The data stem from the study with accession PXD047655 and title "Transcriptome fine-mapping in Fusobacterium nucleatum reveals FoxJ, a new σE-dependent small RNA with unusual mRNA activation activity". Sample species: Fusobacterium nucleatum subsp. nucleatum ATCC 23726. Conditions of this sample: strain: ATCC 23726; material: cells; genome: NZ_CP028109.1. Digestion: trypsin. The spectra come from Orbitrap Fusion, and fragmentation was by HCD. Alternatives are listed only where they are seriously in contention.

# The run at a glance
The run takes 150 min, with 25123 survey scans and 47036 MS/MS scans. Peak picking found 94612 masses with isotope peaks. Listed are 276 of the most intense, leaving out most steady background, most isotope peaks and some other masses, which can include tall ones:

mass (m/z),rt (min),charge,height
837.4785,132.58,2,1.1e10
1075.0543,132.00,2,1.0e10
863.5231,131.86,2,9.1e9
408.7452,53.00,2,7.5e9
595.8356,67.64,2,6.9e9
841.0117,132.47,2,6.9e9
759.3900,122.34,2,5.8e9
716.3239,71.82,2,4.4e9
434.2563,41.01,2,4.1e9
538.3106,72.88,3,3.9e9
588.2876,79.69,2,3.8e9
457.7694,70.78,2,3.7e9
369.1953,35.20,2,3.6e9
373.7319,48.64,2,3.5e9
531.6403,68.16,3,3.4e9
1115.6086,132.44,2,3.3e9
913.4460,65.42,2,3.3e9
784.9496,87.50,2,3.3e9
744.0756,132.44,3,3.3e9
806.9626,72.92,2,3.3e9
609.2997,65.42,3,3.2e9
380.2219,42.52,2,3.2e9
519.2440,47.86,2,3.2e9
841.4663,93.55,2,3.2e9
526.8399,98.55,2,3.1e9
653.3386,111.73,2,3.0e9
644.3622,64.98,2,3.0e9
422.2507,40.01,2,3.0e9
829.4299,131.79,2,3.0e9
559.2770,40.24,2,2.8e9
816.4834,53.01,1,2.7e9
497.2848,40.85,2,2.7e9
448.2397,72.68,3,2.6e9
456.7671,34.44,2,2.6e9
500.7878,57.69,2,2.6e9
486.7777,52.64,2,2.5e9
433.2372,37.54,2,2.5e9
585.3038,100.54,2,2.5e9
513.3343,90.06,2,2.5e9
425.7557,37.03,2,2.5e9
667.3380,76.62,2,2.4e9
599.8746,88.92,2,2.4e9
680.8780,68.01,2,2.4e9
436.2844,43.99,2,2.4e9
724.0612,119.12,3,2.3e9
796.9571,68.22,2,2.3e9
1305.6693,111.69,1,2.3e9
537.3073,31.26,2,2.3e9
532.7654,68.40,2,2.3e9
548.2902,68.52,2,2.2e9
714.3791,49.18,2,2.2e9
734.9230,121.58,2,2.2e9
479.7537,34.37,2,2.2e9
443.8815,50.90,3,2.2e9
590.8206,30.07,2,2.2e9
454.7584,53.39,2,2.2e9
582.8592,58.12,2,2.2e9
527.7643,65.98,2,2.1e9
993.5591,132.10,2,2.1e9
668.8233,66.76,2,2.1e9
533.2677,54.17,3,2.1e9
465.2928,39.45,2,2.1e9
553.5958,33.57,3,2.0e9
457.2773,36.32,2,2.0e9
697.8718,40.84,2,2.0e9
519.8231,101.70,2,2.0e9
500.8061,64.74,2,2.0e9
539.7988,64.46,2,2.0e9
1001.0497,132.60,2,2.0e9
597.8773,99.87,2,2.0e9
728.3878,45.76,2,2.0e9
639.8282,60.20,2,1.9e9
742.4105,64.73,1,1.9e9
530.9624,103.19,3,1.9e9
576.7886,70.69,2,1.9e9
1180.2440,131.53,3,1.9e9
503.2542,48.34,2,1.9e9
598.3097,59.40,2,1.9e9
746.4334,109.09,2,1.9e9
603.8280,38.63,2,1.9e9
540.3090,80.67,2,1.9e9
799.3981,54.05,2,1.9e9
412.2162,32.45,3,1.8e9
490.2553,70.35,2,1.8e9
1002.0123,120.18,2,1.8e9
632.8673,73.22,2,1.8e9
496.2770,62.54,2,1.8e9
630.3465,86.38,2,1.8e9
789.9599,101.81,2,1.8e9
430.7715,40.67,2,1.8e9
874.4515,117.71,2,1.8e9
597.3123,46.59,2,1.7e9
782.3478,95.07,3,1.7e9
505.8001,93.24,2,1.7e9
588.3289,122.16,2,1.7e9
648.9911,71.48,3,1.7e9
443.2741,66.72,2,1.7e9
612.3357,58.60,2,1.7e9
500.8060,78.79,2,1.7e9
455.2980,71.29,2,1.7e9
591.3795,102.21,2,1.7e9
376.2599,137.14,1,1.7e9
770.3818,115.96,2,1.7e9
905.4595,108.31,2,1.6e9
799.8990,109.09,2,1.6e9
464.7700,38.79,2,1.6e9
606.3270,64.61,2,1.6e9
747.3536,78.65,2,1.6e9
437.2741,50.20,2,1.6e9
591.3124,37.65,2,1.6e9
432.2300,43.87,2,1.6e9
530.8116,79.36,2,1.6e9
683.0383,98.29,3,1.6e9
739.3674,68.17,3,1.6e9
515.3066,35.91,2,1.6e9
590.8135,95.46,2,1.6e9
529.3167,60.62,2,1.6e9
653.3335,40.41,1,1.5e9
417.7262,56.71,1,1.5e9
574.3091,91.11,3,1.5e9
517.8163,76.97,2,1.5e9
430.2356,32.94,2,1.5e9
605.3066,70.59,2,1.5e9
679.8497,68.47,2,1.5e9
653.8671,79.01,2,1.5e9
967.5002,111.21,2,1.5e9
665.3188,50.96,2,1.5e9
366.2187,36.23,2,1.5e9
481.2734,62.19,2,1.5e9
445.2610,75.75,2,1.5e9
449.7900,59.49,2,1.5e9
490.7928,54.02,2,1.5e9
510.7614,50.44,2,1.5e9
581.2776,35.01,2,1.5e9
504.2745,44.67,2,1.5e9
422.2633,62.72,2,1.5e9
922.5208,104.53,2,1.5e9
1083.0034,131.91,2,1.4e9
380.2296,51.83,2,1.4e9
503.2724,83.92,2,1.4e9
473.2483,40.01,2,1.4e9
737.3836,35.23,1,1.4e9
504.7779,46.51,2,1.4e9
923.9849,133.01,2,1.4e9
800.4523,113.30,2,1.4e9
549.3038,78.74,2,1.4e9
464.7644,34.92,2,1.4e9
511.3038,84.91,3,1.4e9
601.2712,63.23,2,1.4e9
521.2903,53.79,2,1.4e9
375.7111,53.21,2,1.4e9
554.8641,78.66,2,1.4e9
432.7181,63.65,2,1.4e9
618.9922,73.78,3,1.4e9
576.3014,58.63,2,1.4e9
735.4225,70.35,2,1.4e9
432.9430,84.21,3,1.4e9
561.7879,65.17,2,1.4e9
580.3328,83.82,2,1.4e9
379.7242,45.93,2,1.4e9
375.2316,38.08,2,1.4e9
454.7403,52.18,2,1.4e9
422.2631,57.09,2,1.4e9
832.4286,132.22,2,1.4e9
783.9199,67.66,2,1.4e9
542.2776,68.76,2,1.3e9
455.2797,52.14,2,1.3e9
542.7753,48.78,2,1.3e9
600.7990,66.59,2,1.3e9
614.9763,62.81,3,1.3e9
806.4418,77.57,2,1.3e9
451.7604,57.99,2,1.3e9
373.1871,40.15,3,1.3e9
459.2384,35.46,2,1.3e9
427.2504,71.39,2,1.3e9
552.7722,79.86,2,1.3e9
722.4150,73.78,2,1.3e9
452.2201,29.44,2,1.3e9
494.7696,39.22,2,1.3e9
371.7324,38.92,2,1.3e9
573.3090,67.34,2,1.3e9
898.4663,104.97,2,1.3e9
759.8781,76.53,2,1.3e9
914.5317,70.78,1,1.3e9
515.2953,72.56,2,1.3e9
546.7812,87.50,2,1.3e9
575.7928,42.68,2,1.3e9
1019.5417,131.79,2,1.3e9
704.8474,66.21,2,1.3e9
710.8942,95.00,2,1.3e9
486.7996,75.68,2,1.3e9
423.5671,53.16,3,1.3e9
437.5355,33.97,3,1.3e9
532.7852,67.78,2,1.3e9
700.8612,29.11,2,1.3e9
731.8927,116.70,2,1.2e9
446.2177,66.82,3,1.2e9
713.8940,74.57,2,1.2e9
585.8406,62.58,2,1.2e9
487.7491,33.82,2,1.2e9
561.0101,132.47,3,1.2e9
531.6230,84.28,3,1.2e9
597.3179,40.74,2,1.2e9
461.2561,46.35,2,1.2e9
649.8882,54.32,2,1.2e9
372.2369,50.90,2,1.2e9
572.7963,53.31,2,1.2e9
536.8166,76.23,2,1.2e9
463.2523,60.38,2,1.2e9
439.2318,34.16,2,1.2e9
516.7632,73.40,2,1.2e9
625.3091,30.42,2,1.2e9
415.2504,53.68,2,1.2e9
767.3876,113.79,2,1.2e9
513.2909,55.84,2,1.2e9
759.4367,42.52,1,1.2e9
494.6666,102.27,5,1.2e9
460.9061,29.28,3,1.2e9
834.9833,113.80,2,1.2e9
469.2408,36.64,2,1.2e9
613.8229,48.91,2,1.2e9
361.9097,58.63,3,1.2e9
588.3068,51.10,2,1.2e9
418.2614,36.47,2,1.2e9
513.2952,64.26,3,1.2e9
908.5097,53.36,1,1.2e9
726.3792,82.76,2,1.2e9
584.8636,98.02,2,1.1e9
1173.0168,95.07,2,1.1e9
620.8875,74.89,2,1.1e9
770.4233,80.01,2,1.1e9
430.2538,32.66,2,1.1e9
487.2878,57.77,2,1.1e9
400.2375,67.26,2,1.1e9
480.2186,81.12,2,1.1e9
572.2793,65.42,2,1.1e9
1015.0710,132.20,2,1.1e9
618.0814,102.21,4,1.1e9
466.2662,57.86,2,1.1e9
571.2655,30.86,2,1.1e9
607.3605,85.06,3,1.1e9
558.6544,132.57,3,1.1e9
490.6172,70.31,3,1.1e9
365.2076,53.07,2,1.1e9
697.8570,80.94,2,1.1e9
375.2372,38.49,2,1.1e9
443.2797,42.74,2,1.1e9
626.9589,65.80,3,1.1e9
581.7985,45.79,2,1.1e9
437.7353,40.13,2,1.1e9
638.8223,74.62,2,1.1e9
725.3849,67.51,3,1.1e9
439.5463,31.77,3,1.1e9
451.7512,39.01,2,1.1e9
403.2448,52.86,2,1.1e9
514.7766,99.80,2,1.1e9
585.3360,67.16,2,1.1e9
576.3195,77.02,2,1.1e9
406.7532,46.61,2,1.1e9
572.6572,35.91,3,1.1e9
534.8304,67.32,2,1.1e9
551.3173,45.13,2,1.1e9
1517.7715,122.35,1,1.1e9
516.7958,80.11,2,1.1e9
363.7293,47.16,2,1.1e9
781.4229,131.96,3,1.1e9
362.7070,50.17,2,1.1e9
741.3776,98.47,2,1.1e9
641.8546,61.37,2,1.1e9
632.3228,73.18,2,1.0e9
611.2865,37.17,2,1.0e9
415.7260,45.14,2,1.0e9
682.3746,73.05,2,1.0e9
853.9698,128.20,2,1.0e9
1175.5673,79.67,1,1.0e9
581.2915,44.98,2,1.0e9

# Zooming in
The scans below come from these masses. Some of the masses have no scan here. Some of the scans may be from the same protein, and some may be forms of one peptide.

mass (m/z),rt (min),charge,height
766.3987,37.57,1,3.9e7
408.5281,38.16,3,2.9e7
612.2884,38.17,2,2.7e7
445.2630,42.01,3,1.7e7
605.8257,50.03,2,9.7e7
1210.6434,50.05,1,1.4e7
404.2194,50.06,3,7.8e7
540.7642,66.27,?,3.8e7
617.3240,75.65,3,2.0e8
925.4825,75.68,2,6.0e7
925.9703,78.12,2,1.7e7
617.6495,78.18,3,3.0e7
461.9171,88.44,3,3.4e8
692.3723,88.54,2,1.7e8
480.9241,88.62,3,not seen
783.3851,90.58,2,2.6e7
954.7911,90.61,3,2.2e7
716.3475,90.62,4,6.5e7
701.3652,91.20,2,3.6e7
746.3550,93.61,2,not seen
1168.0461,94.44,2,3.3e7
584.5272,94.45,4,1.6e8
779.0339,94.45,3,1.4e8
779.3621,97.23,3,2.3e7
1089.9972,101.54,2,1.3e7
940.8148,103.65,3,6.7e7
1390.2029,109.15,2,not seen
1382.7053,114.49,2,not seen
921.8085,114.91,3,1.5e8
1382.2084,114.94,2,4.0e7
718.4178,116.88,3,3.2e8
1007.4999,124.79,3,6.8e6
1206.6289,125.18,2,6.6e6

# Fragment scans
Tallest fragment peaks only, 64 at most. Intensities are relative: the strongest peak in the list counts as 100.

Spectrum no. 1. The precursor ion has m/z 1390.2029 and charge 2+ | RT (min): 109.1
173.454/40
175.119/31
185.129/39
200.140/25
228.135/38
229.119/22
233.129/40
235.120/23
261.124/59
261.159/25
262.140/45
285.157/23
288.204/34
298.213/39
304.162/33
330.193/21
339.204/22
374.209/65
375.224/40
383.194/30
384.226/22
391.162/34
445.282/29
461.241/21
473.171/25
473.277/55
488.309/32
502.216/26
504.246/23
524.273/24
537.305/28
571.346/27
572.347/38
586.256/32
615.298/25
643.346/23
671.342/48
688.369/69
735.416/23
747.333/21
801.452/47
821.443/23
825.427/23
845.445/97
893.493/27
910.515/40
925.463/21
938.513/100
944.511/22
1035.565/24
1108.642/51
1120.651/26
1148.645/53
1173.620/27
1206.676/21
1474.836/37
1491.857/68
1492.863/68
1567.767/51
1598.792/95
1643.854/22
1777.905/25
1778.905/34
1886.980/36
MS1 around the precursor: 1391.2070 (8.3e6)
Peak labels: b(8) (938.513) | b(6) (688.369) | int. M(+15.99)LL (374.209) | b(10) (1148.645) | y(14)-CH4SO (1567.767) | b(6)-NH3 (671.342) | b(7) (801.452) | y(2) (262.140) | a(8) (910.515) | y(3) (375.224) | b(3) (298.213) | b(2) (185.129) | int. FEN (391.162) | y(16)-CH4SO M+1 (1778.905) | y(4) (488.309) | int. PEGV (383.194) | b(4) (445.282) | y(5)-CH4SO (571.346) | a(10) (1120.651) | y(16)-CH4SO (1777.905) | b(9) (1035.565) | y(7)-CH4SO (821.443) | int. LFEN (504.246) | int. ALFE (461.241)
Likeliest peptide: LALFENIHPIPEGVSYNSYM(+15.99)LLDK (probable)

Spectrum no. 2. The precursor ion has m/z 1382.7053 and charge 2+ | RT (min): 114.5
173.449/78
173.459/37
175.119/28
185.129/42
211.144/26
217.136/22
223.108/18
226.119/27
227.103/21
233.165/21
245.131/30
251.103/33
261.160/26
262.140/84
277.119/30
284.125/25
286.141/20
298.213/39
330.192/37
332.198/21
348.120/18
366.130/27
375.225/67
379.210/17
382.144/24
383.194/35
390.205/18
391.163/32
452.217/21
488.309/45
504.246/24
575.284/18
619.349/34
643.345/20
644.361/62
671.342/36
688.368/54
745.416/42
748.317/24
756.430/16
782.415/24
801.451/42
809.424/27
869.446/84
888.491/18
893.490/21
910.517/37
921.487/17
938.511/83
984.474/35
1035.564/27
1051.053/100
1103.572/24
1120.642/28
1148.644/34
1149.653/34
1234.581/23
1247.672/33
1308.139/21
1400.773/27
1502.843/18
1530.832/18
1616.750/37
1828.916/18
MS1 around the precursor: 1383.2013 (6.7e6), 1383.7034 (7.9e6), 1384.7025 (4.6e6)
Compared with scan 1, this peptide measures about 15.00 Da lighter. Shared peaks include scan 1's b(6), b(7), b(8), b(9), b(10), y(2), y(3) and y(4).
Peak labels: y(2) (262.140) | y(7) (869.446) | b(8) (938.511) | y(3) (375.225) | b(6) (688.368) | y(4) (488.309) | b(7) (801.451) | b(2) (185.129) | b(3) (298.213) | y(14) (1616.750) | a(8) (910.517) | b(6)-NH3 (671.342) | y(8) (984.474) | int. PEGV (383.194) | b(10) M+1 (1149.653) | y(5) (619.349) | b(10) (1148.644) | int. FEN (391.163) | int. SYN(+0.98) (366.130) | b(9) (1035.564) | int. PEG (284.125) | int. LFEN (504.246) | y(6) (782.415) | int. SYM (382.144) | int. ALF (332.198) | int. EGV (286.141) | int. LFE (390.205) | int. SYN(+0.98)-H2O (348.120) | b(14) (1530.832) | a(14) (1502.843) | b(8)-NH3 (921.487)
Likeliest peptide: LALFENIHPIPEGVSYN(+0.98)SYMLLDK (secure)

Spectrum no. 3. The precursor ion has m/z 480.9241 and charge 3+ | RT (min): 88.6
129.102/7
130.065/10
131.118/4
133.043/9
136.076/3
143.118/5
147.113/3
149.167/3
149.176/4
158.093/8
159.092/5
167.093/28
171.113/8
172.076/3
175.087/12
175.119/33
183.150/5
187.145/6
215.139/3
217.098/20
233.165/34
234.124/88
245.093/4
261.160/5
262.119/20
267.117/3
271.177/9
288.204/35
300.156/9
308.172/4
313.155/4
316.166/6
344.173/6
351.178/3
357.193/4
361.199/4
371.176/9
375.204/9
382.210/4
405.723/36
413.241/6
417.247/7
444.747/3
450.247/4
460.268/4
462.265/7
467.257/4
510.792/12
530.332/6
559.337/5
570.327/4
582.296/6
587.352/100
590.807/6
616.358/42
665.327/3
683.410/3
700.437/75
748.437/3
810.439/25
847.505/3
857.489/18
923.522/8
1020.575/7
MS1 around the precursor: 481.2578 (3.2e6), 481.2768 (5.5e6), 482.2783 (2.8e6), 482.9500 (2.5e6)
Peak labels: y(5) (616.358) | y(6)++ (405.723) | a(2) (233.165) | y(1) (175.119) | y(6) (810.439) | y(8)++ (510.792) | int. IC(+57.02)P (371.176) | imm C(cam) (133.043) | y(7) (923.522) | y(1)-NH3 (158.093) | y(8) (1020.575) | y(7)++ (462.265) | y(9)++ (590.807) | y(2)-NH3 (344.173) | y(9)-NH3++ (582.296) | y(4) (559.337) | imm W (159.092) | b(2) (261.160) | y(3) (460.268) | y(2) (361.199) | int. H(+57.02)GVV (450.247) | int. H(+57.02)GV (351.178)
Likeliest peptide: FIC(+57.02)PLH(+57.02)GVVWR (probable)

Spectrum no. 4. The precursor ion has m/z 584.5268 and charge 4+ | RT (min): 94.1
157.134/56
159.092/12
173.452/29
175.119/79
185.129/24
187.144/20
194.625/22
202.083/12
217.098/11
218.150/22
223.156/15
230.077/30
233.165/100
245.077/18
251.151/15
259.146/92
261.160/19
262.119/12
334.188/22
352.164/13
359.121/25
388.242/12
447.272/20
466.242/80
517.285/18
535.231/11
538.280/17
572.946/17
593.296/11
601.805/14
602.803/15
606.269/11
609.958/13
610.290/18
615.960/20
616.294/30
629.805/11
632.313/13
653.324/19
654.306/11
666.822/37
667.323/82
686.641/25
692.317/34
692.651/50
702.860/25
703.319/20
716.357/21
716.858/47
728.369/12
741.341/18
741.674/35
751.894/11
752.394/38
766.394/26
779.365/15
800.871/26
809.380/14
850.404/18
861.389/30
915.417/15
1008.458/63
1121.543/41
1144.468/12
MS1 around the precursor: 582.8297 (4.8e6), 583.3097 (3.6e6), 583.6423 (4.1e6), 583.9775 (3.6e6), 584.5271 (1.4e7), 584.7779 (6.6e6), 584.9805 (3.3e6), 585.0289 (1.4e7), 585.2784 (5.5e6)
Peak labels: a(2) (233.165) | y(4)++ (259.146) | y(7)++ (466.242) | y(1) (175.119) | y(16)+++ M+1 (692.651) | y(17)+++ M+1 (741.674) | y(16)+++ (692.317) | y(14)+++ M+1 (616.294) | y(12)-NH3++ (800.871) | int. NDE (359.121) | y(3)++ (194.625) | y(14)+++ (615.960) | b(2) (261.160) | y(13)-NH3++ (850.404) | y(4) (517.285) | y(17)+++ (741.341) | y(13)+++ (572.946) | y(12)++ (809.380) | y(9)++ (601.805) | y(5) (632.313) | imm W (159.092) | y(3) (388.242) | y(6)-NH3 (728.369) | y(9)-NH3++ (593.296) | y(15)+++ (654.306)
Likeliest peptide: LFNDEVNWDRDWLDEGRR (secure)
Probable second peptide in the scan: AIIPVHIFGTPANMDR, charge 3, m/z 584.65; its peaks: b(2) (185.129) | y(4) (535.231) | y(5) (606.269) | y(6) (703.319) | y(8) (861.389) | y(9) (1008.458) | y(10) (1121.543)

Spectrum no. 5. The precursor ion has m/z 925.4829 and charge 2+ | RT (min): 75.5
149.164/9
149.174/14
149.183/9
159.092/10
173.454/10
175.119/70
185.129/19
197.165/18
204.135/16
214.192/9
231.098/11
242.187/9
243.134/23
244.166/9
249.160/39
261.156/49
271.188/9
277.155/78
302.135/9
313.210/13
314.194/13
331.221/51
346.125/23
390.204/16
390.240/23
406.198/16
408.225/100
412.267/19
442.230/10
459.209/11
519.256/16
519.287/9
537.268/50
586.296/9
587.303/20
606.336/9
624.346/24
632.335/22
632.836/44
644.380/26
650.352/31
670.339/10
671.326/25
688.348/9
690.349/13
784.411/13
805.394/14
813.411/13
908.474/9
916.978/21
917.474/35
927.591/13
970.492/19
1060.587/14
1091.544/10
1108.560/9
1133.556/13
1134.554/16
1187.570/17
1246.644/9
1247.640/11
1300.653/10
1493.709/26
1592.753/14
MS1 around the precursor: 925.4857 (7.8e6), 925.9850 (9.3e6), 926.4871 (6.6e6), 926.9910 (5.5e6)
Peak labels: y(1) (175.119) | y(2) (331.221) | y(6)-NH3 (671.326) | int. TED (346.125) | y(10)++ (632.335) | b(5) (587.303) | y(8)-NH3 (970.492) | y(9)-NH3 M+1 (1134.554) | y(2)-H2O (313.210) | y(7)-NH3 (784.411) | y(2)-NH3 (314.194) | y(9)-NH3 (1133.556) | int. ITED (459.209) | y(10)-NH3 M+1 (1247.640) | imm W (159.092) | y(6)-H2O (670.339) | y(10)-NH3 (1246.644) | b(2) (242.187) | a(2) (214.192) | y(6) (688.348)
Likeliest peptide: KITEDLYWIGANDRR (probable)

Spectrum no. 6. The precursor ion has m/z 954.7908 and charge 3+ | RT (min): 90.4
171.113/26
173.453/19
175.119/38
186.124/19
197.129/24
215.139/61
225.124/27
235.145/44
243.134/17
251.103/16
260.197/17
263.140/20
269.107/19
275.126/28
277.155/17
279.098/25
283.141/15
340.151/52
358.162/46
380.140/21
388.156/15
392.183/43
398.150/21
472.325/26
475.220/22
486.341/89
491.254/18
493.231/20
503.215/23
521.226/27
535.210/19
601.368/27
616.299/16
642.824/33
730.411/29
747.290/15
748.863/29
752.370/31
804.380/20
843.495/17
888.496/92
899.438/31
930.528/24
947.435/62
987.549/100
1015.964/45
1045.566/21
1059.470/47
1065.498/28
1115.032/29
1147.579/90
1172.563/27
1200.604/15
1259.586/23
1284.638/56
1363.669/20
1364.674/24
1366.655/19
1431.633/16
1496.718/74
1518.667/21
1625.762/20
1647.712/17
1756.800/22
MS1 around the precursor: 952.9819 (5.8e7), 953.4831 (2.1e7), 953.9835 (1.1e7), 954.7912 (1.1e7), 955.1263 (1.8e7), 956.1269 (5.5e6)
Peak labels: y(9) (987.549) | y(10) (1147.579) | y(13) (1496.718) | y(16)++ (947.435) | a(2) (215.139) | y(11) (1284.638) | b(3)-H2O (340.151) | b(3) (358.162) | y(17)++ (1015.964) | int. LDY (392.183) | y(1) (175.119) | y(11)++ (642.824) | y(6) (730.411) | y(13)++ (748.863) | y(19)++ (1115.032) | y(18)++ (1065.498) | int. HH (275.126) | b(4) (521.226) | y(5) (601.368) | b(2)-H2O (225.124) | y(4) (472.325) | int. DY (279.098) | y(8) (930.528) | b(4)-H2O (503.215) | y(15) (1756.800) | int. HME (398.150) | int. HME-H2O (380.140) | y(14)-H2O++ (804.380) | a(4) (493.231) | y(14) (1625.762) | int. HHME (535.210) | int. HM (269.107) | b(11) (1366.655) | int. DYLV (491.254) | y(7) (843.495) | b(2) (243.134) | int. YL (277.155) | int. DY-CO (251.103) | b(5)-H2O (616.299)
Likeliest peptide: ELDYLVVHHMEPDHC(+57.02)GSIEELALR (secure)

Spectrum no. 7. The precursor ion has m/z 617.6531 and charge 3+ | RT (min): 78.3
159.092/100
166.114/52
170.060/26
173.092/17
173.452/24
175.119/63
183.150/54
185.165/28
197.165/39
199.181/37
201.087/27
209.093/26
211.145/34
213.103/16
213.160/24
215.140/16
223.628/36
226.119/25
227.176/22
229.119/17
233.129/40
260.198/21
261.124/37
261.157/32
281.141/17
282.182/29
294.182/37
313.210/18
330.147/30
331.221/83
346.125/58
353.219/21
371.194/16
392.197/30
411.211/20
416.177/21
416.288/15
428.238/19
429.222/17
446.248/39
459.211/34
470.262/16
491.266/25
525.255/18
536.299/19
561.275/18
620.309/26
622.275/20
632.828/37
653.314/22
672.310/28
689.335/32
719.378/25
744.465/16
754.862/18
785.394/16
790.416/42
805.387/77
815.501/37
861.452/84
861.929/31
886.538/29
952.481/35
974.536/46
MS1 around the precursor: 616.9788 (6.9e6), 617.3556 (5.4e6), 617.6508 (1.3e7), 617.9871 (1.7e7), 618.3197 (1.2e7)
Relative to scan 5, this peptide measures about 0.99 Da heavier. The peaks in common include that scan's y(1) and y(2). Moved by the same mass, divided by the ion's charge: scan 5's y(6) to 689.335, y(10)++ to 632.828.
Peak labels: imm W (159.092) | y(2) (331.221) | y(13)++ (805.387) | y(1) (175.119) | int. TED (346.125) | y(2)++ (166.114) | y(3) (446.248) | y(10)++ (632.828) | y(3)++ (223.628) | int. ITED (459.211) | y(6) (689.335) | y(14)++ (861.929) | y(6)-NH3 (672.310) | y(3)-H2O (428.238) | y(2)-H2O (313.210) | y(12)++ (754.862) | y(4) (561.275) | y(4)++ (281.141) | y(3)-NH3 (429.222) | y(7)-NH3 (785.394)
Likeliest peptide: KITEDLYWIGAN(+0.98)DRR (secure)

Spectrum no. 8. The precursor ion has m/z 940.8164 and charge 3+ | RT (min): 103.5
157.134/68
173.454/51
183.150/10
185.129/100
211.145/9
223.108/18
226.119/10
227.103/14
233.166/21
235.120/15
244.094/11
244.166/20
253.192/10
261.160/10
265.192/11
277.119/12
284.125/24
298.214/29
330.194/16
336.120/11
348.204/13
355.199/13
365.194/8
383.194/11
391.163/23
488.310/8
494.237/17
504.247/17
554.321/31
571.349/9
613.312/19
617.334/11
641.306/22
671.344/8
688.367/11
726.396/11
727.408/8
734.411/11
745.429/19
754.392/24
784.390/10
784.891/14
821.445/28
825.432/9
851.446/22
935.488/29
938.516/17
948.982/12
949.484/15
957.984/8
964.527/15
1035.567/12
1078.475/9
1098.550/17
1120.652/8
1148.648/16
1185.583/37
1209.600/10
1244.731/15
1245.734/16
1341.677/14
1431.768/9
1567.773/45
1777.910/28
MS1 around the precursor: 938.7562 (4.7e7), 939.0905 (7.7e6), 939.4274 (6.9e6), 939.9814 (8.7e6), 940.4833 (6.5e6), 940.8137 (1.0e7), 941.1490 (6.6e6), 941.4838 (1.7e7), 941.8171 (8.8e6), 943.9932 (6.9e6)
Peak labels: b(2) (185.129) | a(2) (157.134) | b(3) (298.214) | int. PEG (284.125) | int. FEN (391.163) | b(8) (938.516) | int. ENIH (494.237) | int. LFEN (504.247) | b(10) (1148.648) | int. IHP (348.204) | b(9) (1035.567) | int. PEGV (383.194) | b(6) (688.367) | b(13) (1431.768) | int. NIH (365.194) | y(4) (488.310) | a(10) (1120.652) | b(6)-NH3 (671.344)
Likeliest peptide: LALFENIHPIPEGVSYNSYM(+57.02)LLDK (outside chance); else LALFENIHPIPE(+57.02)GVSYNSYMLLDK (outside chance)

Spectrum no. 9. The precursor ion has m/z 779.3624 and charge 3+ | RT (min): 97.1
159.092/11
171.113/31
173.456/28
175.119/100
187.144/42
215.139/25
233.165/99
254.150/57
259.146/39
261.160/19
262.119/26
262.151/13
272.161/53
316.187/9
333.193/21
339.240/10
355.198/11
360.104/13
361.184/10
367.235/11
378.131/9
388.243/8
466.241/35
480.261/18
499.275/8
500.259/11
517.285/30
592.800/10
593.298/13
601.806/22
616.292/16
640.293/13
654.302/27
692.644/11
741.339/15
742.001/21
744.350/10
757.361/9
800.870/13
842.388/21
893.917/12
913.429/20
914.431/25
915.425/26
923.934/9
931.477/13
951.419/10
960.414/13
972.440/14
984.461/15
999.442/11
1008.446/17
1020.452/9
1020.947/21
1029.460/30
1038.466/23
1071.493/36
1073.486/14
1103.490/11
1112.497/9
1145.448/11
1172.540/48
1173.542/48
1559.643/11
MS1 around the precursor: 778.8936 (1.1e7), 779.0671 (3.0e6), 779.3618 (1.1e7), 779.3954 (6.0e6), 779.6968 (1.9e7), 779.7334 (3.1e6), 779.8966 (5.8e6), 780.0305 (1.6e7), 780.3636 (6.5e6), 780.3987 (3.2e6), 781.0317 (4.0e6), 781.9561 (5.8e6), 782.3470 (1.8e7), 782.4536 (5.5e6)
Compared with scan 4, the neutral mass is about 0.99 Da heavier. The peaks in common include that scan's b(2), y(1), y(3), y(4), y(4)++, y(7)++ and y(9)++. Moved by the same mass, divided by the ion's charge: scan 4's y(16)+++ to 692.644.
Peak labels: y(1) (175.119) | a(2) (233.165) | y(4)++ (259.146) | y(7)++ (466.241) | y(4) (517.285) | int. FN (262.119) | y(16)++ (1038.466) | y(9)++ (601.806) | b(2) (261.160) | y(15)-H2O++ (972.440) | y(7) (931.477) | y(9)-NH3++ (593.298) | y(12)-H2O++ (800.870) | y(16)+++ (692.644) | y(4)-NH3 (500.259) | y(17)-NH3++ (1103.490) | imm W (159.092) | y(9)-H2O++ (592.800) | y(14)++ (923.934) | y(3) (388.243) | y(4)-H2O (499.275)
Likeliest peptide: LFNDEVN(+0.98)WDRDWLDEGRR (uncertain); else LFN(+0.98)DEVNWDRDWLDEGRR (outside chance)

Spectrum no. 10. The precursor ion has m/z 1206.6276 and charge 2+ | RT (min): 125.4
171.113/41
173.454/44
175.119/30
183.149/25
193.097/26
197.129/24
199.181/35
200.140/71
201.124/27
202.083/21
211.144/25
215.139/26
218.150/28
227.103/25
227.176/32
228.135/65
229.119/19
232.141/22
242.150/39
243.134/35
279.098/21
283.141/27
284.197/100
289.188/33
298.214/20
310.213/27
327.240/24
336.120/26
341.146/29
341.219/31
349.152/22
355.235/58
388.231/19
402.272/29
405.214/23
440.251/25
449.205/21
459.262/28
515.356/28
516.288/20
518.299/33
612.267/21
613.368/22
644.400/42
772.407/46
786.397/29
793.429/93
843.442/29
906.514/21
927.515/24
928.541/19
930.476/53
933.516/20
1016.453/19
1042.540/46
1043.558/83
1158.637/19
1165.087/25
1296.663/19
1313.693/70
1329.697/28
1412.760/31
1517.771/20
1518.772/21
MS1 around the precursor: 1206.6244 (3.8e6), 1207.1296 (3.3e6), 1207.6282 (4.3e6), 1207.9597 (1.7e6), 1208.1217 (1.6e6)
Peak labels: b(3) (284.197) | y(2)-H2O (200.140) | y(6) (644.400) | b(2) (171.113) | y(3) (289.188) | y(4) (402.272) | y(5) (515.356) | y(13) (1329.697) | y(2) (218.150) | y(2)-NH3 (201.124) | b(6)-H2O (613.368) | y(9) (928.541) | y(11) (1158.637)
Likeliest peptide: GILIAYASMYGNTENAVEILAAK (probable)

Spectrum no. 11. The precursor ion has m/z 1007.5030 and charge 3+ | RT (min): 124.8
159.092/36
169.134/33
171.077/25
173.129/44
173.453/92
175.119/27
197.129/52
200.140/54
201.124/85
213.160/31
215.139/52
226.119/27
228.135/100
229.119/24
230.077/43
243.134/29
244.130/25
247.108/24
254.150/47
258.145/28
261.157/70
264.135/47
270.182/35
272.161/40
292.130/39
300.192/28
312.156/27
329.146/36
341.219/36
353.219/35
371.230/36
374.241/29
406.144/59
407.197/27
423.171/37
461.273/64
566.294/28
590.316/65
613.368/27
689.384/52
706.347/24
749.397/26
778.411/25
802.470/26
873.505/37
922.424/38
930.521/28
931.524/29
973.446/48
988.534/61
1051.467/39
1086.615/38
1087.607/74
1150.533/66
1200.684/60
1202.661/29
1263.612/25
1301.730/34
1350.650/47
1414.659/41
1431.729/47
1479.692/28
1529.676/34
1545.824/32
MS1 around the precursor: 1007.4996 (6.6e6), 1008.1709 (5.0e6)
Peak labels: y(10) (1087.607) | y(2) (261.157) | y(5) (590.316) | y(4) (461.273) | y(9) (988.534) | y(11) (1200.684) | y(6) (689.384) | int. GLT-H2O (254.150) | int. GLT (272.161) | y(8) (873.505) | b(4) (371.230) | int. N(+0.98)NV (329.146) | b(4)-H2O (353.219) | b(3) (270.182) | y(3) (374.241) | y(7) (802.470) | y(2)-NH3 (244.130)
Likeliest peptide: VGLTSSTN(+0.98)NVNLDEM(+15.99)DILVDALVESLNK (outside chance); else VGLTSSTNNVN(+0.98)LDEM(+15.99)DILVDALVESLNK (outside chance); else VGLTSSTNN(+0.98)VNLDEM(+15.99)DILVDALVESLNK (outside chance)

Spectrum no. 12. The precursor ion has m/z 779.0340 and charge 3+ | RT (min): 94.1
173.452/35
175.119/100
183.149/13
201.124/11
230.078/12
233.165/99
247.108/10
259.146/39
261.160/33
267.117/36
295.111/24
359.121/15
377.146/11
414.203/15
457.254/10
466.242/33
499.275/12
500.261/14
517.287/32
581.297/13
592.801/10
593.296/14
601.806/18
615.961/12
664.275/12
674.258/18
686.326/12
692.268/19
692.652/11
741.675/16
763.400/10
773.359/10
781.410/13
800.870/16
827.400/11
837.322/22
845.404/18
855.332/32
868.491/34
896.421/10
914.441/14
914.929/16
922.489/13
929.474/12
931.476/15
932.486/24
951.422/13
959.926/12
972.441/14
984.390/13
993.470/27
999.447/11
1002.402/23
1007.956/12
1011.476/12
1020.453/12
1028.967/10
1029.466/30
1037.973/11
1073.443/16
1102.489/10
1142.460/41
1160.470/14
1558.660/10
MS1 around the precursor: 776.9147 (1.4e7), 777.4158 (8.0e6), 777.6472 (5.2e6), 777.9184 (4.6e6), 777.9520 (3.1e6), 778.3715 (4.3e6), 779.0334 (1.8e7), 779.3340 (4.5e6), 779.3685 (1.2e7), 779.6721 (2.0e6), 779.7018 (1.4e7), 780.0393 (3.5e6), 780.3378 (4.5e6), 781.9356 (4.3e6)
Same neutral mass as scan 4, in a different charge state and at about the same time. Recurring here: scan 4's b(2), y(1), y(4), y(4)++, y(7)++ and y(9)++.
Peak labels: y(1) (175.119) | a(2) (233.165) | y(4)++ (259.146) | y(7)++ (466.242) | b(2) (261.160) | y(4) (517.287) | y(9)++ (601.806) | y(14)-NH3++ (914.929) | y(12)-NH3++ (800.870) | int. NDE (359.121) | y(7) (931.476) | y(7)-NH3 (914.441) | y(4)-NH3 (500.261) | y(9)-NH3++ (593.296) | y(15)-NH3++ (972.441) | int. ND (230.078) | y(4)-H2O (499.275) | int. FND (377.146) | y(16)++ (1037.973) | y(9)-H2O++ (592.801) | precursor-NH3+++ (773.359) | y(16)-H2O++ (1028.967)
Likeliest peptide: LFNDEVNWDRDWLDEGRR (probable)

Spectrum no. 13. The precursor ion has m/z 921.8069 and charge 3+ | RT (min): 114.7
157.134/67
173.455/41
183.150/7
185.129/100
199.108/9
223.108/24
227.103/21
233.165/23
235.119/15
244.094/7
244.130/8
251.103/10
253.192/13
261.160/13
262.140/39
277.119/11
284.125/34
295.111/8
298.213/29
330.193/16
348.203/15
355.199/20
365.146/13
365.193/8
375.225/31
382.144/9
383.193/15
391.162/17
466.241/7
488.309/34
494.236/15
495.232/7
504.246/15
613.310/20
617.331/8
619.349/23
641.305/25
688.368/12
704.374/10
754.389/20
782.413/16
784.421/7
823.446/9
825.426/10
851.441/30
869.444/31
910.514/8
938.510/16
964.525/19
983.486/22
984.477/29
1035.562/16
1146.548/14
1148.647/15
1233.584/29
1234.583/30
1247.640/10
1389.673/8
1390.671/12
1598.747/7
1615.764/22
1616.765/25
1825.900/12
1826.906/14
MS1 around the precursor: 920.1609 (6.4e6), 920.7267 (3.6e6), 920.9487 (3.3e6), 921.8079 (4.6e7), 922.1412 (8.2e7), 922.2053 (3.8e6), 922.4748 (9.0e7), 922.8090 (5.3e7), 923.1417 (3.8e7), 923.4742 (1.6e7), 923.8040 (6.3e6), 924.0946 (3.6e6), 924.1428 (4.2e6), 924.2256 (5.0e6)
Compared with scan 2, the neutral mass is about 1.00 Da lighter. The peaks in common include scan 2's b(9), b(10), y(2), y(3), y(4), y(5), y(6) and y(7). Shifted by that mass: scan 2's y(8) to 983.486, y(14) to 1615.764.
Peak labels: b(2) (185.129) | a(2) (157.134) | y(2) (262.140) | int. PEG (284.125) | y(4) (488.309) | y(3) (375.225) | y(7) (869.444) | y(10) M+1 (1234.583) | y(7)-H2O (851.441) | y(10) (1233.584) | b(3) (298.213) | y(14) M+1 (1616.765) | int. SY-CO (223.108) | int. LF-CO (233.165) | y(5) (619.349) | y(8) (983.486) | y(14) (1615.764) | int. PE (227.103) | int. FEN (391.162) | b(8) (938.510) | y(6) (782.413) | b(9) (1035.562) | y(6)-NH3++ (383.193) | int. IHP (348.203) | b(10) (1148.647) | int. LFEN (504.246) | int. ENIH (494.236) | int. HP (235.119) | y(16) M+1 (1826.906) | y(9) (1146.548) | int. SYN (365.146) | int. LF (261.160) | y(12) M+1 (1390.671) | b(6) (688.368) | y(16) (1825.900) | int. FE (277.119) | int. SY (251.103) | int. SYM (382.144) | int. PE-CO (199.108) | y(2)-H2O (244.130) | y(12) (1389.673) | a(8) (910.514) | int. YM (295.111) | int. NIH (365.193) | y(14)-NH3 (1598.747) | b(7)-NH3 (784.421) | int. EN (244.094)
Likeliest peptide: LALFENIHPIPEGVSYNSYMLLDK (secure)

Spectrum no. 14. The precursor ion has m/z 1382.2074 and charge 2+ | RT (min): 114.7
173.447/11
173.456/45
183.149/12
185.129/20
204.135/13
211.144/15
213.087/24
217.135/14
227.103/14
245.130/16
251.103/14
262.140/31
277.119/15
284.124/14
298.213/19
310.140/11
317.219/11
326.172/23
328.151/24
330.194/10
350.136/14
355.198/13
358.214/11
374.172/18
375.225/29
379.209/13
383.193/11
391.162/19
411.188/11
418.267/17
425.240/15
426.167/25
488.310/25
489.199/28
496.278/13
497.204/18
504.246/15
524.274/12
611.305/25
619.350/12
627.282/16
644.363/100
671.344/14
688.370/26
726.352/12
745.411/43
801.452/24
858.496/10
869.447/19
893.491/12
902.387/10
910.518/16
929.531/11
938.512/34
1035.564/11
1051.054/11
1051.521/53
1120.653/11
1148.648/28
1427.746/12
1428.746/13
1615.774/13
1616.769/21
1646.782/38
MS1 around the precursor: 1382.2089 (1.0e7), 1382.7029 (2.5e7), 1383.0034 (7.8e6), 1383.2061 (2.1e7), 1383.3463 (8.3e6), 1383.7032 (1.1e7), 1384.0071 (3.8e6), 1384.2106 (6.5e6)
Same neutral mass as scan 13, at another charge and at about the same time. Recurring here: scan 13's b(9), b(10), y(2), y(3), y(4), y(5), y(7) and y(14).
Peak labels: b(8) (938.512) | y(2) (262.140) | y(3) (375.225) | b(10) (1148.648) | b(6) (688.370) | y(4) (488.310) | b(7) (801.452) | y(14) M+1 (1616.769) | b(2) (185.129) | int. FEN (391.162) | b(3) (298.213) | y(7) (869.447) | a(8) (910.518) | int. LFEN (504.246) | b(6)-NH3 (671.344) | int. PEG (284.124) | y(14) (1615.774) | y(5) (619.350) | a(10) (1120.653) | int. MLL (358.214) | b(9) (1035.564) | int. PEGV (383.193)
Likeliest peptide: LALFENIHPIPEGVSYNSYMLLDK (secure)

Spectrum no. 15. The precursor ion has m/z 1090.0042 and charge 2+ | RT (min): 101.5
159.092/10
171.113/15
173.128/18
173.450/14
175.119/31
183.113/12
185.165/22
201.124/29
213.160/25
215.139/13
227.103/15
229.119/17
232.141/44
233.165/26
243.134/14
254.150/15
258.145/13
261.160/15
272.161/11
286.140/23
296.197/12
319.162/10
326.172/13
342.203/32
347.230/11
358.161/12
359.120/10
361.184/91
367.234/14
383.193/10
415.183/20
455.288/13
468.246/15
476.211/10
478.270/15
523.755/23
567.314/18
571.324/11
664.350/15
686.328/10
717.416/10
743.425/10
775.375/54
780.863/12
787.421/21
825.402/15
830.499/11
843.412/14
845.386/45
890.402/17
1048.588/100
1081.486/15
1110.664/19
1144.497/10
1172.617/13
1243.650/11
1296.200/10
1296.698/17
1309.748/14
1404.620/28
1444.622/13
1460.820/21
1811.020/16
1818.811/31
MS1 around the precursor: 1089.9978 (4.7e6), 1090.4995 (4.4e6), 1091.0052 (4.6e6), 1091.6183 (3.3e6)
Against scan 4, this peptide measures about 156.08 Da lighter. Shared peaks include scan 4's b(2) and y(1). Moved by the same mass, divided by the ion's charge: scan 4's y(9)++ to 523.755 (y(8)++ here).
Peak labels: y(3) (361.184) | y(6) (775.375) | y(13)++ (845.386) | y(2) (232.141) | y(1) (175.119) | b(14) (1818.811) | b(11) (1404.620) | a(2) (233.165) | y(8)++ (523.755) | int. LDEG (415.183) | y(7) (890.402) | b(2) (261.160) | precursor-NH3++ (1081.486) | y(11)-NH3 (1444.622) | y(12)++ (780.863) | int. LDE (358.161) | int. NDE (359.120) | y(4) (476.211) | y(9)-NH3 (1144.497) | imm W (159.092)
Likeliest peptide: LFNDEVNWDRDWLDEGR (probable)

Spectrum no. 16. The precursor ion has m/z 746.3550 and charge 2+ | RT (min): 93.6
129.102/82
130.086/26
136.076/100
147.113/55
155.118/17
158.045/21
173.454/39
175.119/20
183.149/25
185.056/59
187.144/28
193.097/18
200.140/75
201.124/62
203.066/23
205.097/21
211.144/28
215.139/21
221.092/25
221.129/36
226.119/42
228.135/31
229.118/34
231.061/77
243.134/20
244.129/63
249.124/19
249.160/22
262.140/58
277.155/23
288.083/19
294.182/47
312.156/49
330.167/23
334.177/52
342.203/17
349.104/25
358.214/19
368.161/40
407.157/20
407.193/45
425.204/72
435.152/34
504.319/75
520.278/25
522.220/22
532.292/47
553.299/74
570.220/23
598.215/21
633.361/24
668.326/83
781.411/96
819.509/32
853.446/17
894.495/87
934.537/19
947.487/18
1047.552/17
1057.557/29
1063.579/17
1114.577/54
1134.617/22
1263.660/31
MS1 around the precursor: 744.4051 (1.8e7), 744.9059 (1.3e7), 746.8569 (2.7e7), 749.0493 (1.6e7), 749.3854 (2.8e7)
Peak labels: imm Y (136.076) | y(6) (781.411) | y(7) (894.495) | y(5) (668.326) | y(1)-H2O (129.102) | b(2) (231.061) | y(4) (553.299) | y(3) (425.204) | y(2)-H2O (244.129) | int. ID-CO (201.124) | y(2) (262.140) | y(1) (147.113) | y(9) (1114.577) | int. GYL (334.177) | y(3)-H2O (407.193) | int. FGY (368.161) | int. ID (229.118) | b(4) (435.152) | y(8) (1057.557) | y(1)-NH3 (130.086) | int. GY (221.092) | y(8)-H2O++ (520.278) | a(2) (203.066) | a(5) (570.220) | int. YL (277.155) | int. DKYD (522.220) | int. YL-CO (249.160) | b(5) (598.215) | int. FG (205.097) | a(4) (407.157) | int. GY-CO (193.097) | int. LID (342.203)
Likeliest peptide: N(+0.98)DFGYLIDKYDK (uncertain); else N(+0.98)DFGYIIDKYDK (uncertain)

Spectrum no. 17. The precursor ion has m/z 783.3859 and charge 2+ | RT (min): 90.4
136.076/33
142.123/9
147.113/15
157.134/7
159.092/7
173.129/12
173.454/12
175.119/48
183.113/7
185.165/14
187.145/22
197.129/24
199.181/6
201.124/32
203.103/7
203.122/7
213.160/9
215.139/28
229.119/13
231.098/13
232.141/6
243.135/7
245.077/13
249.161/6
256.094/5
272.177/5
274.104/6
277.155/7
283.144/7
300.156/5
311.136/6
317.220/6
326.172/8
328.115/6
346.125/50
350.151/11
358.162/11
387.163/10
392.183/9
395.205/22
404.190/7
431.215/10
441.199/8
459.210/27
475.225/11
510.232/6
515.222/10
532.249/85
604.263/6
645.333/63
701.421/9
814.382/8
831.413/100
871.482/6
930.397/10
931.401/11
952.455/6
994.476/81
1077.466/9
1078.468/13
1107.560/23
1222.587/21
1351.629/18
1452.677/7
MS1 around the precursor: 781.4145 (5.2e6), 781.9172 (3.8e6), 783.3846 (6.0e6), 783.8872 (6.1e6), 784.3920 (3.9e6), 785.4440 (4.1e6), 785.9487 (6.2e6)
Peak labels: y(7) (831.413) | y(5) (532.249) | y(8) (994.476) | y(6) (645.333) | int. TED (346.125) | y(1) (175.119) | imm Y (136.076) | int. DL-CO (201.124) | b(2) (215.139) | b(4) (459.210) | b(2)-H2O (197.129) | y(9) (1107.560) | a(2) (187.145) | y(10) (1222.587) | y(11) (1351.629) | int. ED (245.077) | int. TE (231.098) | int. DL (229.119) | int. EDL (358.162) | y(4) (475.225) | int. YW (350.151) | y(5)-NH3 (515.222) | y(3)-NH3 (387.163) | a(4) (431.215) | int. DLY (392.183) | b(4)-H2O (441.199) | y(7)-NH3 (814.382) | b(3)-H2O (326.172) | y(12) (1452.677) | y(3) (404.190) | int. LY (277.155) | imm W (159.092) | int. TE-CO (203.103) | int. LY-CO (249.161) | int. TED-H2O (328.115)
Likeliest peptide: ITEDLYWIGANDR (secure)

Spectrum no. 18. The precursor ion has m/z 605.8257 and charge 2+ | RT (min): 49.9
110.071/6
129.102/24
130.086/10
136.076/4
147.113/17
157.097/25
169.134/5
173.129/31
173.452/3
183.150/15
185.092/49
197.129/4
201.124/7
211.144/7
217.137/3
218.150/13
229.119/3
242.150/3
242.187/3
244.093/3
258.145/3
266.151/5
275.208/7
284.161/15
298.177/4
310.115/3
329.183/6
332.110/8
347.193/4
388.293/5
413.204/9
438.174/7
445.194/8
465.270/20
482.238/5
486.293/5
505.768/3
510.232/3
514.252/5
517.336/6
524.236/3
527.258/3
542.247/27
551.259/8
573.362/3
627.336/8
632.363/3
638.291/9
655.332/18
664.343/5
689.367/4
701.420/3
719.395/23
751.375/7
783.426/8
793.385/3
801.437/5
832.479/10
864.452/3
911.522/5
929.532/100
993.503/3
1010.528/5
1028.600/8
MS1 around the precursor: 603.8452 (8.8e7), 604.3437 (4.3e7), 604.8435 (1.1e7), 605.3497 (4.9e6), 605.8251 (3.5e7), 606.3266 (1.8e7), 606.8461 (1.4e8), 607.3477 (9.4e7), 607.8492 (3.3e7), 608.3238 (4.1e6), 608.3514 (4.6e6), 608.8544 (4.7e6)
Peak labels: a(2) (173.129) | y(1)-H2O (129.102) | y(1) (147.113) | y(2) (218.150) | y(1)-NH3 (130.086) | b(6) (638.291) | b(7) (751.375) | int. N(+0.98)GHQ (438.174) | b(2) (201.124) | imm H (110.071) | y(3)-H2O (329.183) | y(9) (1010.528) | a(5) (482.238) | y(3) (347.193) | y(5) (573.362) | b(5) (510.232) | int. N(+0.98)GH (310.115) | y(6) (701.420) | y(9)++ (505.768) | b(9) (993.503) | b(8) (864.452)
Likeliest peptide: SIN(+0.98)GHQLIEAK (probable)

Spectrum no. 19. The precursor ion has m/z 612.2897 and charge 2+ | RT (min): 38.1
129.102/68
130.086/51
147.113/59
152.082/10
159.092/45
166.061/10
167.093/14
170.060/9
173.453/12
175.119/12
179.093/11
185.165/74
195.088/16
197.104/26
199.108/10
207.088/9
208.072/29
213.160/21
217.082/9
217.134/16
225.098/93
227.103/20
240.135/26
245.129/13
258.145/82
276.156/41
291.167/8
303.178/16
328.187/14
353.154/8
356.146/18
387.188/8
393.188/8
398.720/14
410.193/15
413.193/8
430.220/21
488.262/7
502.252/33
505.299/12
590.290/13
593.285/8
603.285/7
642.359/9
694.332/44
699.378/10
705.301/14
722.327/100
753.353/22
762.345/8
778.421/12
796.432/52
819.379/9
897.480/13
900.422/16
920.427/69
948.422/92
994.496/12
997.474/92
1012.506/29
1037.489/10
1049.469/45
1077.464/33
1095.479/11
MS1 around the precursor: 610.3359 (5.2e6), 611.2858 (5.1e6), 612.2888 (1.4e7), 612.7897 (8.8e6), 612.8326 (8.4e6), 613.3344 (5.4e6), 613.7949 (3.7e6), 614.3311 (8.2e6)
Peak labels: b(5) (722.327) | b(7) (948.422) | y(2)-H2O (258.145) | a(7) (920.427) | y(1)-H2O (129.102) | y(1) (147.113) | y(1)-NH3 (130.086) | imm W (159.092) | a(8) (1049.469) | a(5) (694.332) | y(2) (276.156) | b(8) (1077.464) | y(4) (502.252) | b(3) (430.220) | int. EPE (356.146) | b(6)++ (410.193) | b(5)-NH3 (705.301) | y(8) (1037.489) | b(6) (819.379) | y(3)-H2O (387.188) | b(3)-NH3 (413.193) | b(4) (593.285) | b(5)-NH3++ (353.154) | precursor-H2O++ (603.285)
Likeliest peptide: WSRYEPEEK (secure)
Probable second peptide in the scan: VIDTPGHTIGSK, charge 2, m/z 612.83; its peaks: b(2) (213.160) | y(3) (291.167) | b(3) (328.187) | y(5) (505.299) | y(6) (642.359) | y(7) (699.378) | y(8) (796.432) | y(9) (897.480) | y(10) (1012.506)

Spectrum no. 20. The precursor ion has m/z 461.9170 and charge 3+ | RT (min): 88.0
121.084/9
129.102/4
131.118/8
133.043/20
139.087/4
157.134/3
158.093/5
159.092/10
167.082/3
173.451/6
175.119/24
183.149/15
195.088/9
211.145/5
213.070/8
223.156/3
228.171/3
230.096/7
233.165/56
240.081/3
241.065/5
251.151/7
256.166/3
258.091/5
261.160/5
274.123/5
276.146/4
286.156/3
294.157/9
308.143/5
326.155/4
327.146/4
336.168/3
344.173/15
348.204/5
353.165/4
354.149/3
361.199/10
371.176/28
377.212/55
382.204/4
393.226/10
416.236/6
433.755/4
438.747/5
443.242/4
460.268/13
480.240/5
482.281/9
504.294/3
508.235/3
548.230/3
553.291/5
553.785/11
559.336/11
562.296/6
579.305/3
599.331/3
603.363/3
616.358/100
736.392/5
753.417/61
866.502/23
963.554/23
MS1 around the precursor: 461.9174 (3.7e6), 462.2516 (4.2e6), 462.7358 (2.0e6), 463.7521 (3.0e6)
Against scan 3, the neutral mass is about 57.02 Da lighter. Recurring here: scan 3's b(2), y(1), y(2), y(3), y(4) and y(5). Shifted by that mass, divided by the ion's charge: that scan's y(6) to 753.417, y(6)++ to 377.212, y(7) to 866.502, y(7)++ to 433.755, y(8) to 963.554.
Peak labels: y(5) (616.358) | y(6) (753.417) | a(2) (233.165) | y(6)++ (377.212) | int. IC(+57.02)P (371.176) | y(1) (175.119) | y(8) (963.554) | y(7) (866.502) | imm C(cam) (133.043) | int. PL-CO (183.149) | y(2)-NH3 (344.173) | y(3) (460.268) | y(9)-NH3++ (553.785) | y(4) (559.336) | imm W (159.092) | y(2) (361.199) | int. HGVV (393.226) | int. HGV (294.157) | int. HG (195.088) | y(8)++ (482.281) | int. LH (251.151) | int. C(+57.02)P-CO (230.096) | y(9)++ (562.296) | int. C(+57.02)P (258.091) | y(6)-NH3 (736.392) | int. PL (211.145) | b(2) (261.160) | int. IC(+57.02) (274.123) | int. PLH (348.204) | y(1)-NH3 (158.093) | y(3)-NH3 (443.242) | y(7)++ (433.755) | int. PLHGV (504.294) | int. PLHGVV (603.363) | int. GVV (256.166) | y(5)-NH3 (599.331) | int. LH-CO (223.156) | int. VW (286.156) | int. C(+57.02)PLH (508.235)
Likeliest peptide: FIC(+57.02)PLHGVVWR (secure)

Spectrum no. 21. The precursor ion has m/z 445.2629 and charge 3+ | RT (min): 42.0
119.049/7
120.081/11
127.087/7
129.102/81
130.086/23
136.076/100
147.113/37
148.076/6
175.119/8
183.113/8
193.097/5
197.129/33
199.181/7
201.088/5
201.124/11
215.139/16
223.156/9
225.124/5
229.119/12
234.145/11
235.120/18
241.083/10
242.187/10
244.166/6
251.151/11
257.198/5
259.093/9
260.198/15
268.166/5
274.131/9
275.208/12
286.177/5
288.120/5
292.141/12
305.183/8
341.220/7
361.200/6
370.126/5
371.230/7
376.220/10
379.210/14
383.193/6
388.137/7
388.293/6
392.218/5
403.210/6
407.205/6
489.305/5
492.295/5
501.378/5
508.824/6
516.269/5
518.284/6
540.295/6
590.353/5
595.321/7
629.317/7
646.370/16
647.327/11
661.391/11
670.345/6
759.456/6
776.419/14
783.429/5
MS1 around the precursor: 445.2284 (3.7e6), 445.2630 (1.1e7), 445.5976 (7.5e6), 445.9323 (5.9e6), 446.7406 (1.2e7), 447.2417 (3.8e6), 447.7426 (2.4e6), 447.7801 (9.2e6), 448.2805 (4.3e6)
Peak labels: imm Y (136.076) | y(1)-H2O (129.102) | y(1) (147.113) | y(1)-NH3 (130.086) | int. HIQ (379.210) | int. GPH (292.141) | y(2) (275.208) | y(3) (388.293) | y(8)++ (508.824) | y(2)-H2O (257.198) | a(2) (193.097) | y(4) (501.378) | int. IQHL (492.295) | int. HIQH (516.269)
Likeliest peptide: YGPHIQHLLKK (secure)

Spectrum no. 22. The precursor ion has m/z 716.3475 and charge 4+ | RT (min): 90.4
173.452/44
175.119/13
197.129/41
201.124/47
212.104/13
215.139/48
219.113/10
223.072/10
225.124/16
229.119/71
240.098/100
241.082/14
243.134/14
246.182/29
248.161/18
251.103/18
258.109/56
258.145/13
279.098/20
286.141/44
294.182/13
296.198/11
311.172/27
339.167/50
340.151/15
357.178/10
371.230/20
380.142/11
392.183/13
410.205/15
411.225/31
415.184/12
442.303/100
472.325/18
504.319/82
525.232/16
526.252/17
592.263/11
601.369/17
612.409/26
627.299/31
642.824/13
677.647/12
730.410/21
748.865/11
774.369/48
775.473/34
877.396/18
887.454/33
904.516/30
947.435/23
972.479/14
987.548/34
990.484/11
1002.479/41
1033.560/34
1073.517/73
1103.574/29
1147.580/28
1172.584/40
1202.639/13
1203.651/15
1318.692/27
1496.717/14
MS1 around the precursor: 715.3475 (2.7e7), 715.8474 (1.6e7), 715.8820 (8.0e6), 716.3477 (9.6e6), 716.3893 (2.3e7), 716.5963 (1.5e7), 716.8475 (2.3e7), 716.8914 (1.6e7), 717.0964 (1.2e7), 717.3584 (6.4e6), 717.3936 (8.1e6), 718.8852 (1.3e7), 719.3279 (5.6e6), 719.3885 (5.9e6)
Same neutral mass as scan 6, in a different charge state and at about the same time. Recurring here: scan 6's y(5), y(6), y(9), y(10), y(11)++, y(13), y(13)++ and y(16)++.
Peak labels: a(2) (215.139) | y(9) (987.548) | y(10) (1147.580) | y(16)++ (947.435) | y(6) (730.410) | y(4) (472.325) | y(5) (601.369) | b(2)-H2O (225.124) | b(3)-H2O (340.151) | b(2) (243.134) | y(13) (1496.717) | y(1) (175.119) | y(11)++ (642.824) | y(17)+++ (677.647) | y(13)++ (748.865)
Likeliest peptide: ELDYLVVHHMEPDHC(+57.02)GSIEELALR (probable)
Probable second peptide in the scan: EQVADLFTDYTK, charge 2, m/z 715.35; its peaks: y(2) (248.161) | b(2) (258.109) | b(3) (357.178) | y(3) (411.225) | y(4) (526.252) | y(5) (627.299) | y(6) (774.369) | y(7) (887.454) | y(8) (1002.479) | y(9) (1073.517) | y(10) (1172.584)

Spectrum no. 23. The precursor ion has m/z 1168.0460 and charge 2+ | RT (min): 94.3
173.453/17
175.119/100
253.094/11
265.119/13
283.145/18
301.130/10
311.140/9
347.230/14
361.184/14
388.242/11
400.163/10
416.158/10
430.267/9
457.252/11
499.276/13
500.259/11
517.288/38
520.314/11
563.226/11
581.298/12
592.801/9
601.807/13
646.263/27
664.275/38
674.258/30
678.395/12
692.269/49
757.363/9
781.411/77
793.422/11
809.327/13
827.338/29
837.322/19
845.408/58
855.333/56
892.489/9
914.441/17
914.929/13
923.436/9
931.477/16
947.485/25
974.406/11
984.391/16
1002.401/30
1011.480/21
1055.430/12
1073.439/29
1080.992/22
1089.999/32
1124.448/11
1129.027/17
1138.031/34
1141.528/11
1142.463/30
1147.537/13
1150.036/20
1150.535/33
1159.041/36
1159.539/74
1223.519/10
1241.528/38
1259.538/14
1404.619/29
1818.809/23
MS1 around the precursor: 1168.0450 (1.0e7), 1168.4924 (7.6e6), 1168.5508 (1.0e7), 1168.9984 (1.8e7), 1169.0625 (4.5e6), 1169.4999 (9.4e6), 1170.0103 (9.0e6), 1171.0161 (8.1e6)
The same neutral mass as scan 4, in a different charge state and at about the same time. The peaks in common include scan 4's y(1), y(3), y(4) and y(9)++.
Peak labels: y(1) (175.119) | precursor-NH3++ (1159.539) | y(4) (517.288) | precursor-H2O++ (1159.041) | b(11) (1404.619) | b(14) (1818.809) | b(17)++ (1080.992) | y(7)-NH3 (914.441) | y(7) (931.477) | y(14)-NH3++ (914.929) | y(9)++ (601.807) | y(4)-H2O (499.276) | y(4)-NH3 (500.259) | y(3) (388.242) | int. NWD (416.158) | y(9)-H2O++ (592.801) | y(14)++ (923.436)
Likeliest peptide: LFNDEVNWDRDWLDEGRR (probable)

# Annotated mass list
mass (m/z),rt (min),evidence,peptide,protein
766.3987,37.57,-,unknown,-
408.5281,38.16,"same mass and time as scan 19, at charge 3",WSRYEPEEK,Metallo-beta-lactamase domain protein (D5RDA1)
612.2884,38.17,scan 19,WSRYEPEEK,Metallo-beta-lactamase domain protein (D5RDA1)
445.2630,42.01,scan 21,YGPHIQHLLKK,Metallo-beta-lactamase domain protein (D5RDA1)
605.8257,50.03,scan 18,SIN(+0.98)GHQLIEAK,Metallo-beta-lactamase domain protein (D5RDA1)
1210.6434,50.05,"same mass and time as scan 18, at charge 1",SIN(+0.98)GHQLIEAK,Metallo-beta-lactamase domain protein (D5RDA1)
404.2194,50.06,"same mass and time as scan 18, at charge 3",SIN(+0.98)GHQLIEAK,Metallo-beta-lactamase domain protein (D5RDA1)
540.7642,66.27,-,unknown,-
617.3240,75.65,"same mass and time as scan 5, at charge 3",KITEDLYWIGANDRR,Metallo-beta-lactamase domain protein (D5RDA1)
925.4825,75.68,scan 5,KITEDLYWIGANDRR,Metallo-beta-lactamase domain protein (D5RDA1)
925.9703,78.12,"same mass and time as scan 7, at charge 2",KITEDLYWIGAN(+0.98)DRR,Metallo-beta-lactamase domain protein (D5RDA1)
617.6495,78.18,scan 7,KITEDLYWIGAN(+0.98)DRR,Metallo-beta-lactamase domain protein (D5RDA1)
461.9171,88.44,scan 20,FIC(+57.02)PLHGVVWR,Metallo-beta-lactamase domain protein (D5RDA1)
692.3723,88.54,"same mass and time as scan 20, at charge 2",FIC(+57.02)PLHGVVWR,Metallo-beta-lactamase domain protein (D5RDA1)
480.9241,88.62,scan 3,FIC(+57.02)PLH(+57.02)GVVWR,Metallo-beta-lactamase domain protein (D5RDA1)
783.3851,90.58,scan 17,ITEDLYWIGANDR,Metallo-beta-lactamase domain protein (D5RDA1)
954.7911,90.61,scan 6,ELDYLVVHHMEPDHC(+57.02)GSIEELALR,Metallo-beta-lactamase domain protein (D5RDA1)
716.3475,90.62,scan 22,ELDYLVVHHMEPDHC(+57.02)GSIEELALR,Metallo-beta-lactamase domain protein (D5RDA1)
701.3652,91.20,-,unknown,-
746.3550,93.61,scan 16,N(+0.98)DFGYLIDKYDK (I or L uncertain),Metallo-beta-lactamase domain protein (D5RDA1)
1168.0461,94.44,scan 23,LFNDEVNWDRDWLDEGRR,Metallo-beta-lactamase domain protein (D5RDA1)
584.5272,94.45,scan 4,LFNDEVNWDRDWLDEGRR,Metallo-beta-lactamase domain protein (D5RDA1)
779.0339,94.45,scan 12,LFNDEVNWDRDWLDEGRR,Metallo-beta-lactamase domain protein (D5RDA1)
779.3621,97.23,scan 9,LFNDEVN(+0.98)WDRDWLDEGRR (uncertain),"Metallo-beta-lactamase domain protein (D5RDA1), if the peptide is right"
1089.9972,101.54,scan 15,LFNDEVNWDRDWLDEGR,Metallo-beta-lactamase domain protein (D5RDA1)
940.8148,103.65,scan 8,LALFENIHPIPEGVSYNSYM(+57.02)LLDK (only a guess),"Metallo-beta-lactamase domain protein (D5RDA1), if the peptide is right"
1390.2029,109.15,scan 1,LALFENIHPIPEGVSYNSYM(+15.99)LLDK,Metallo-beta-lactamase domain protein (D5RDA1)
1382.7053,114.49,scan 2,LALFENIHPIPEGVSYN(+0.98)SYMLLDK,Metallo-beta-lactamase domain protein (D5RDA1)
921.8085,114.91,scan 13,LALFENIHPIPEGVSYNSYMLLDK,Metallo-beta-lactamase domain protein (D5RDA1)
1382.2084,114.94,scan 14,LALFENIHPIPEGVSYNSYMLLDK,Metallo-beta-lactamase domain protein (D5RDA1)
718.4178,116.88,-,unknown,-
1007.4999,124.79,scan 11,VGLTSSTN(+0.98)NVNLDEM(+15.99)DILVDALVESLNK (uncertain),a variant or close relative of Metallo-beta-lactamase domain protein (D5RDA1)
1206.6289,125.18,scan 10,GILIAYASMYGNTENAVEILAAK,Metallo-beta-lactamase domain protein (D5RDA1)

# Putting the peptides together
- Scans 1, 2, 3, 4, 5, 6, 7, 10, 11, 12, 13, 14, 15, 16, 17, 18, 19, 20, 21, 22 and 23: 13 peptides of Metallo-beta-lactamase domain protein (HMPREF0397_1186, D5RDA1) or of its close relatives. Scans 8 and 9 may belong here too.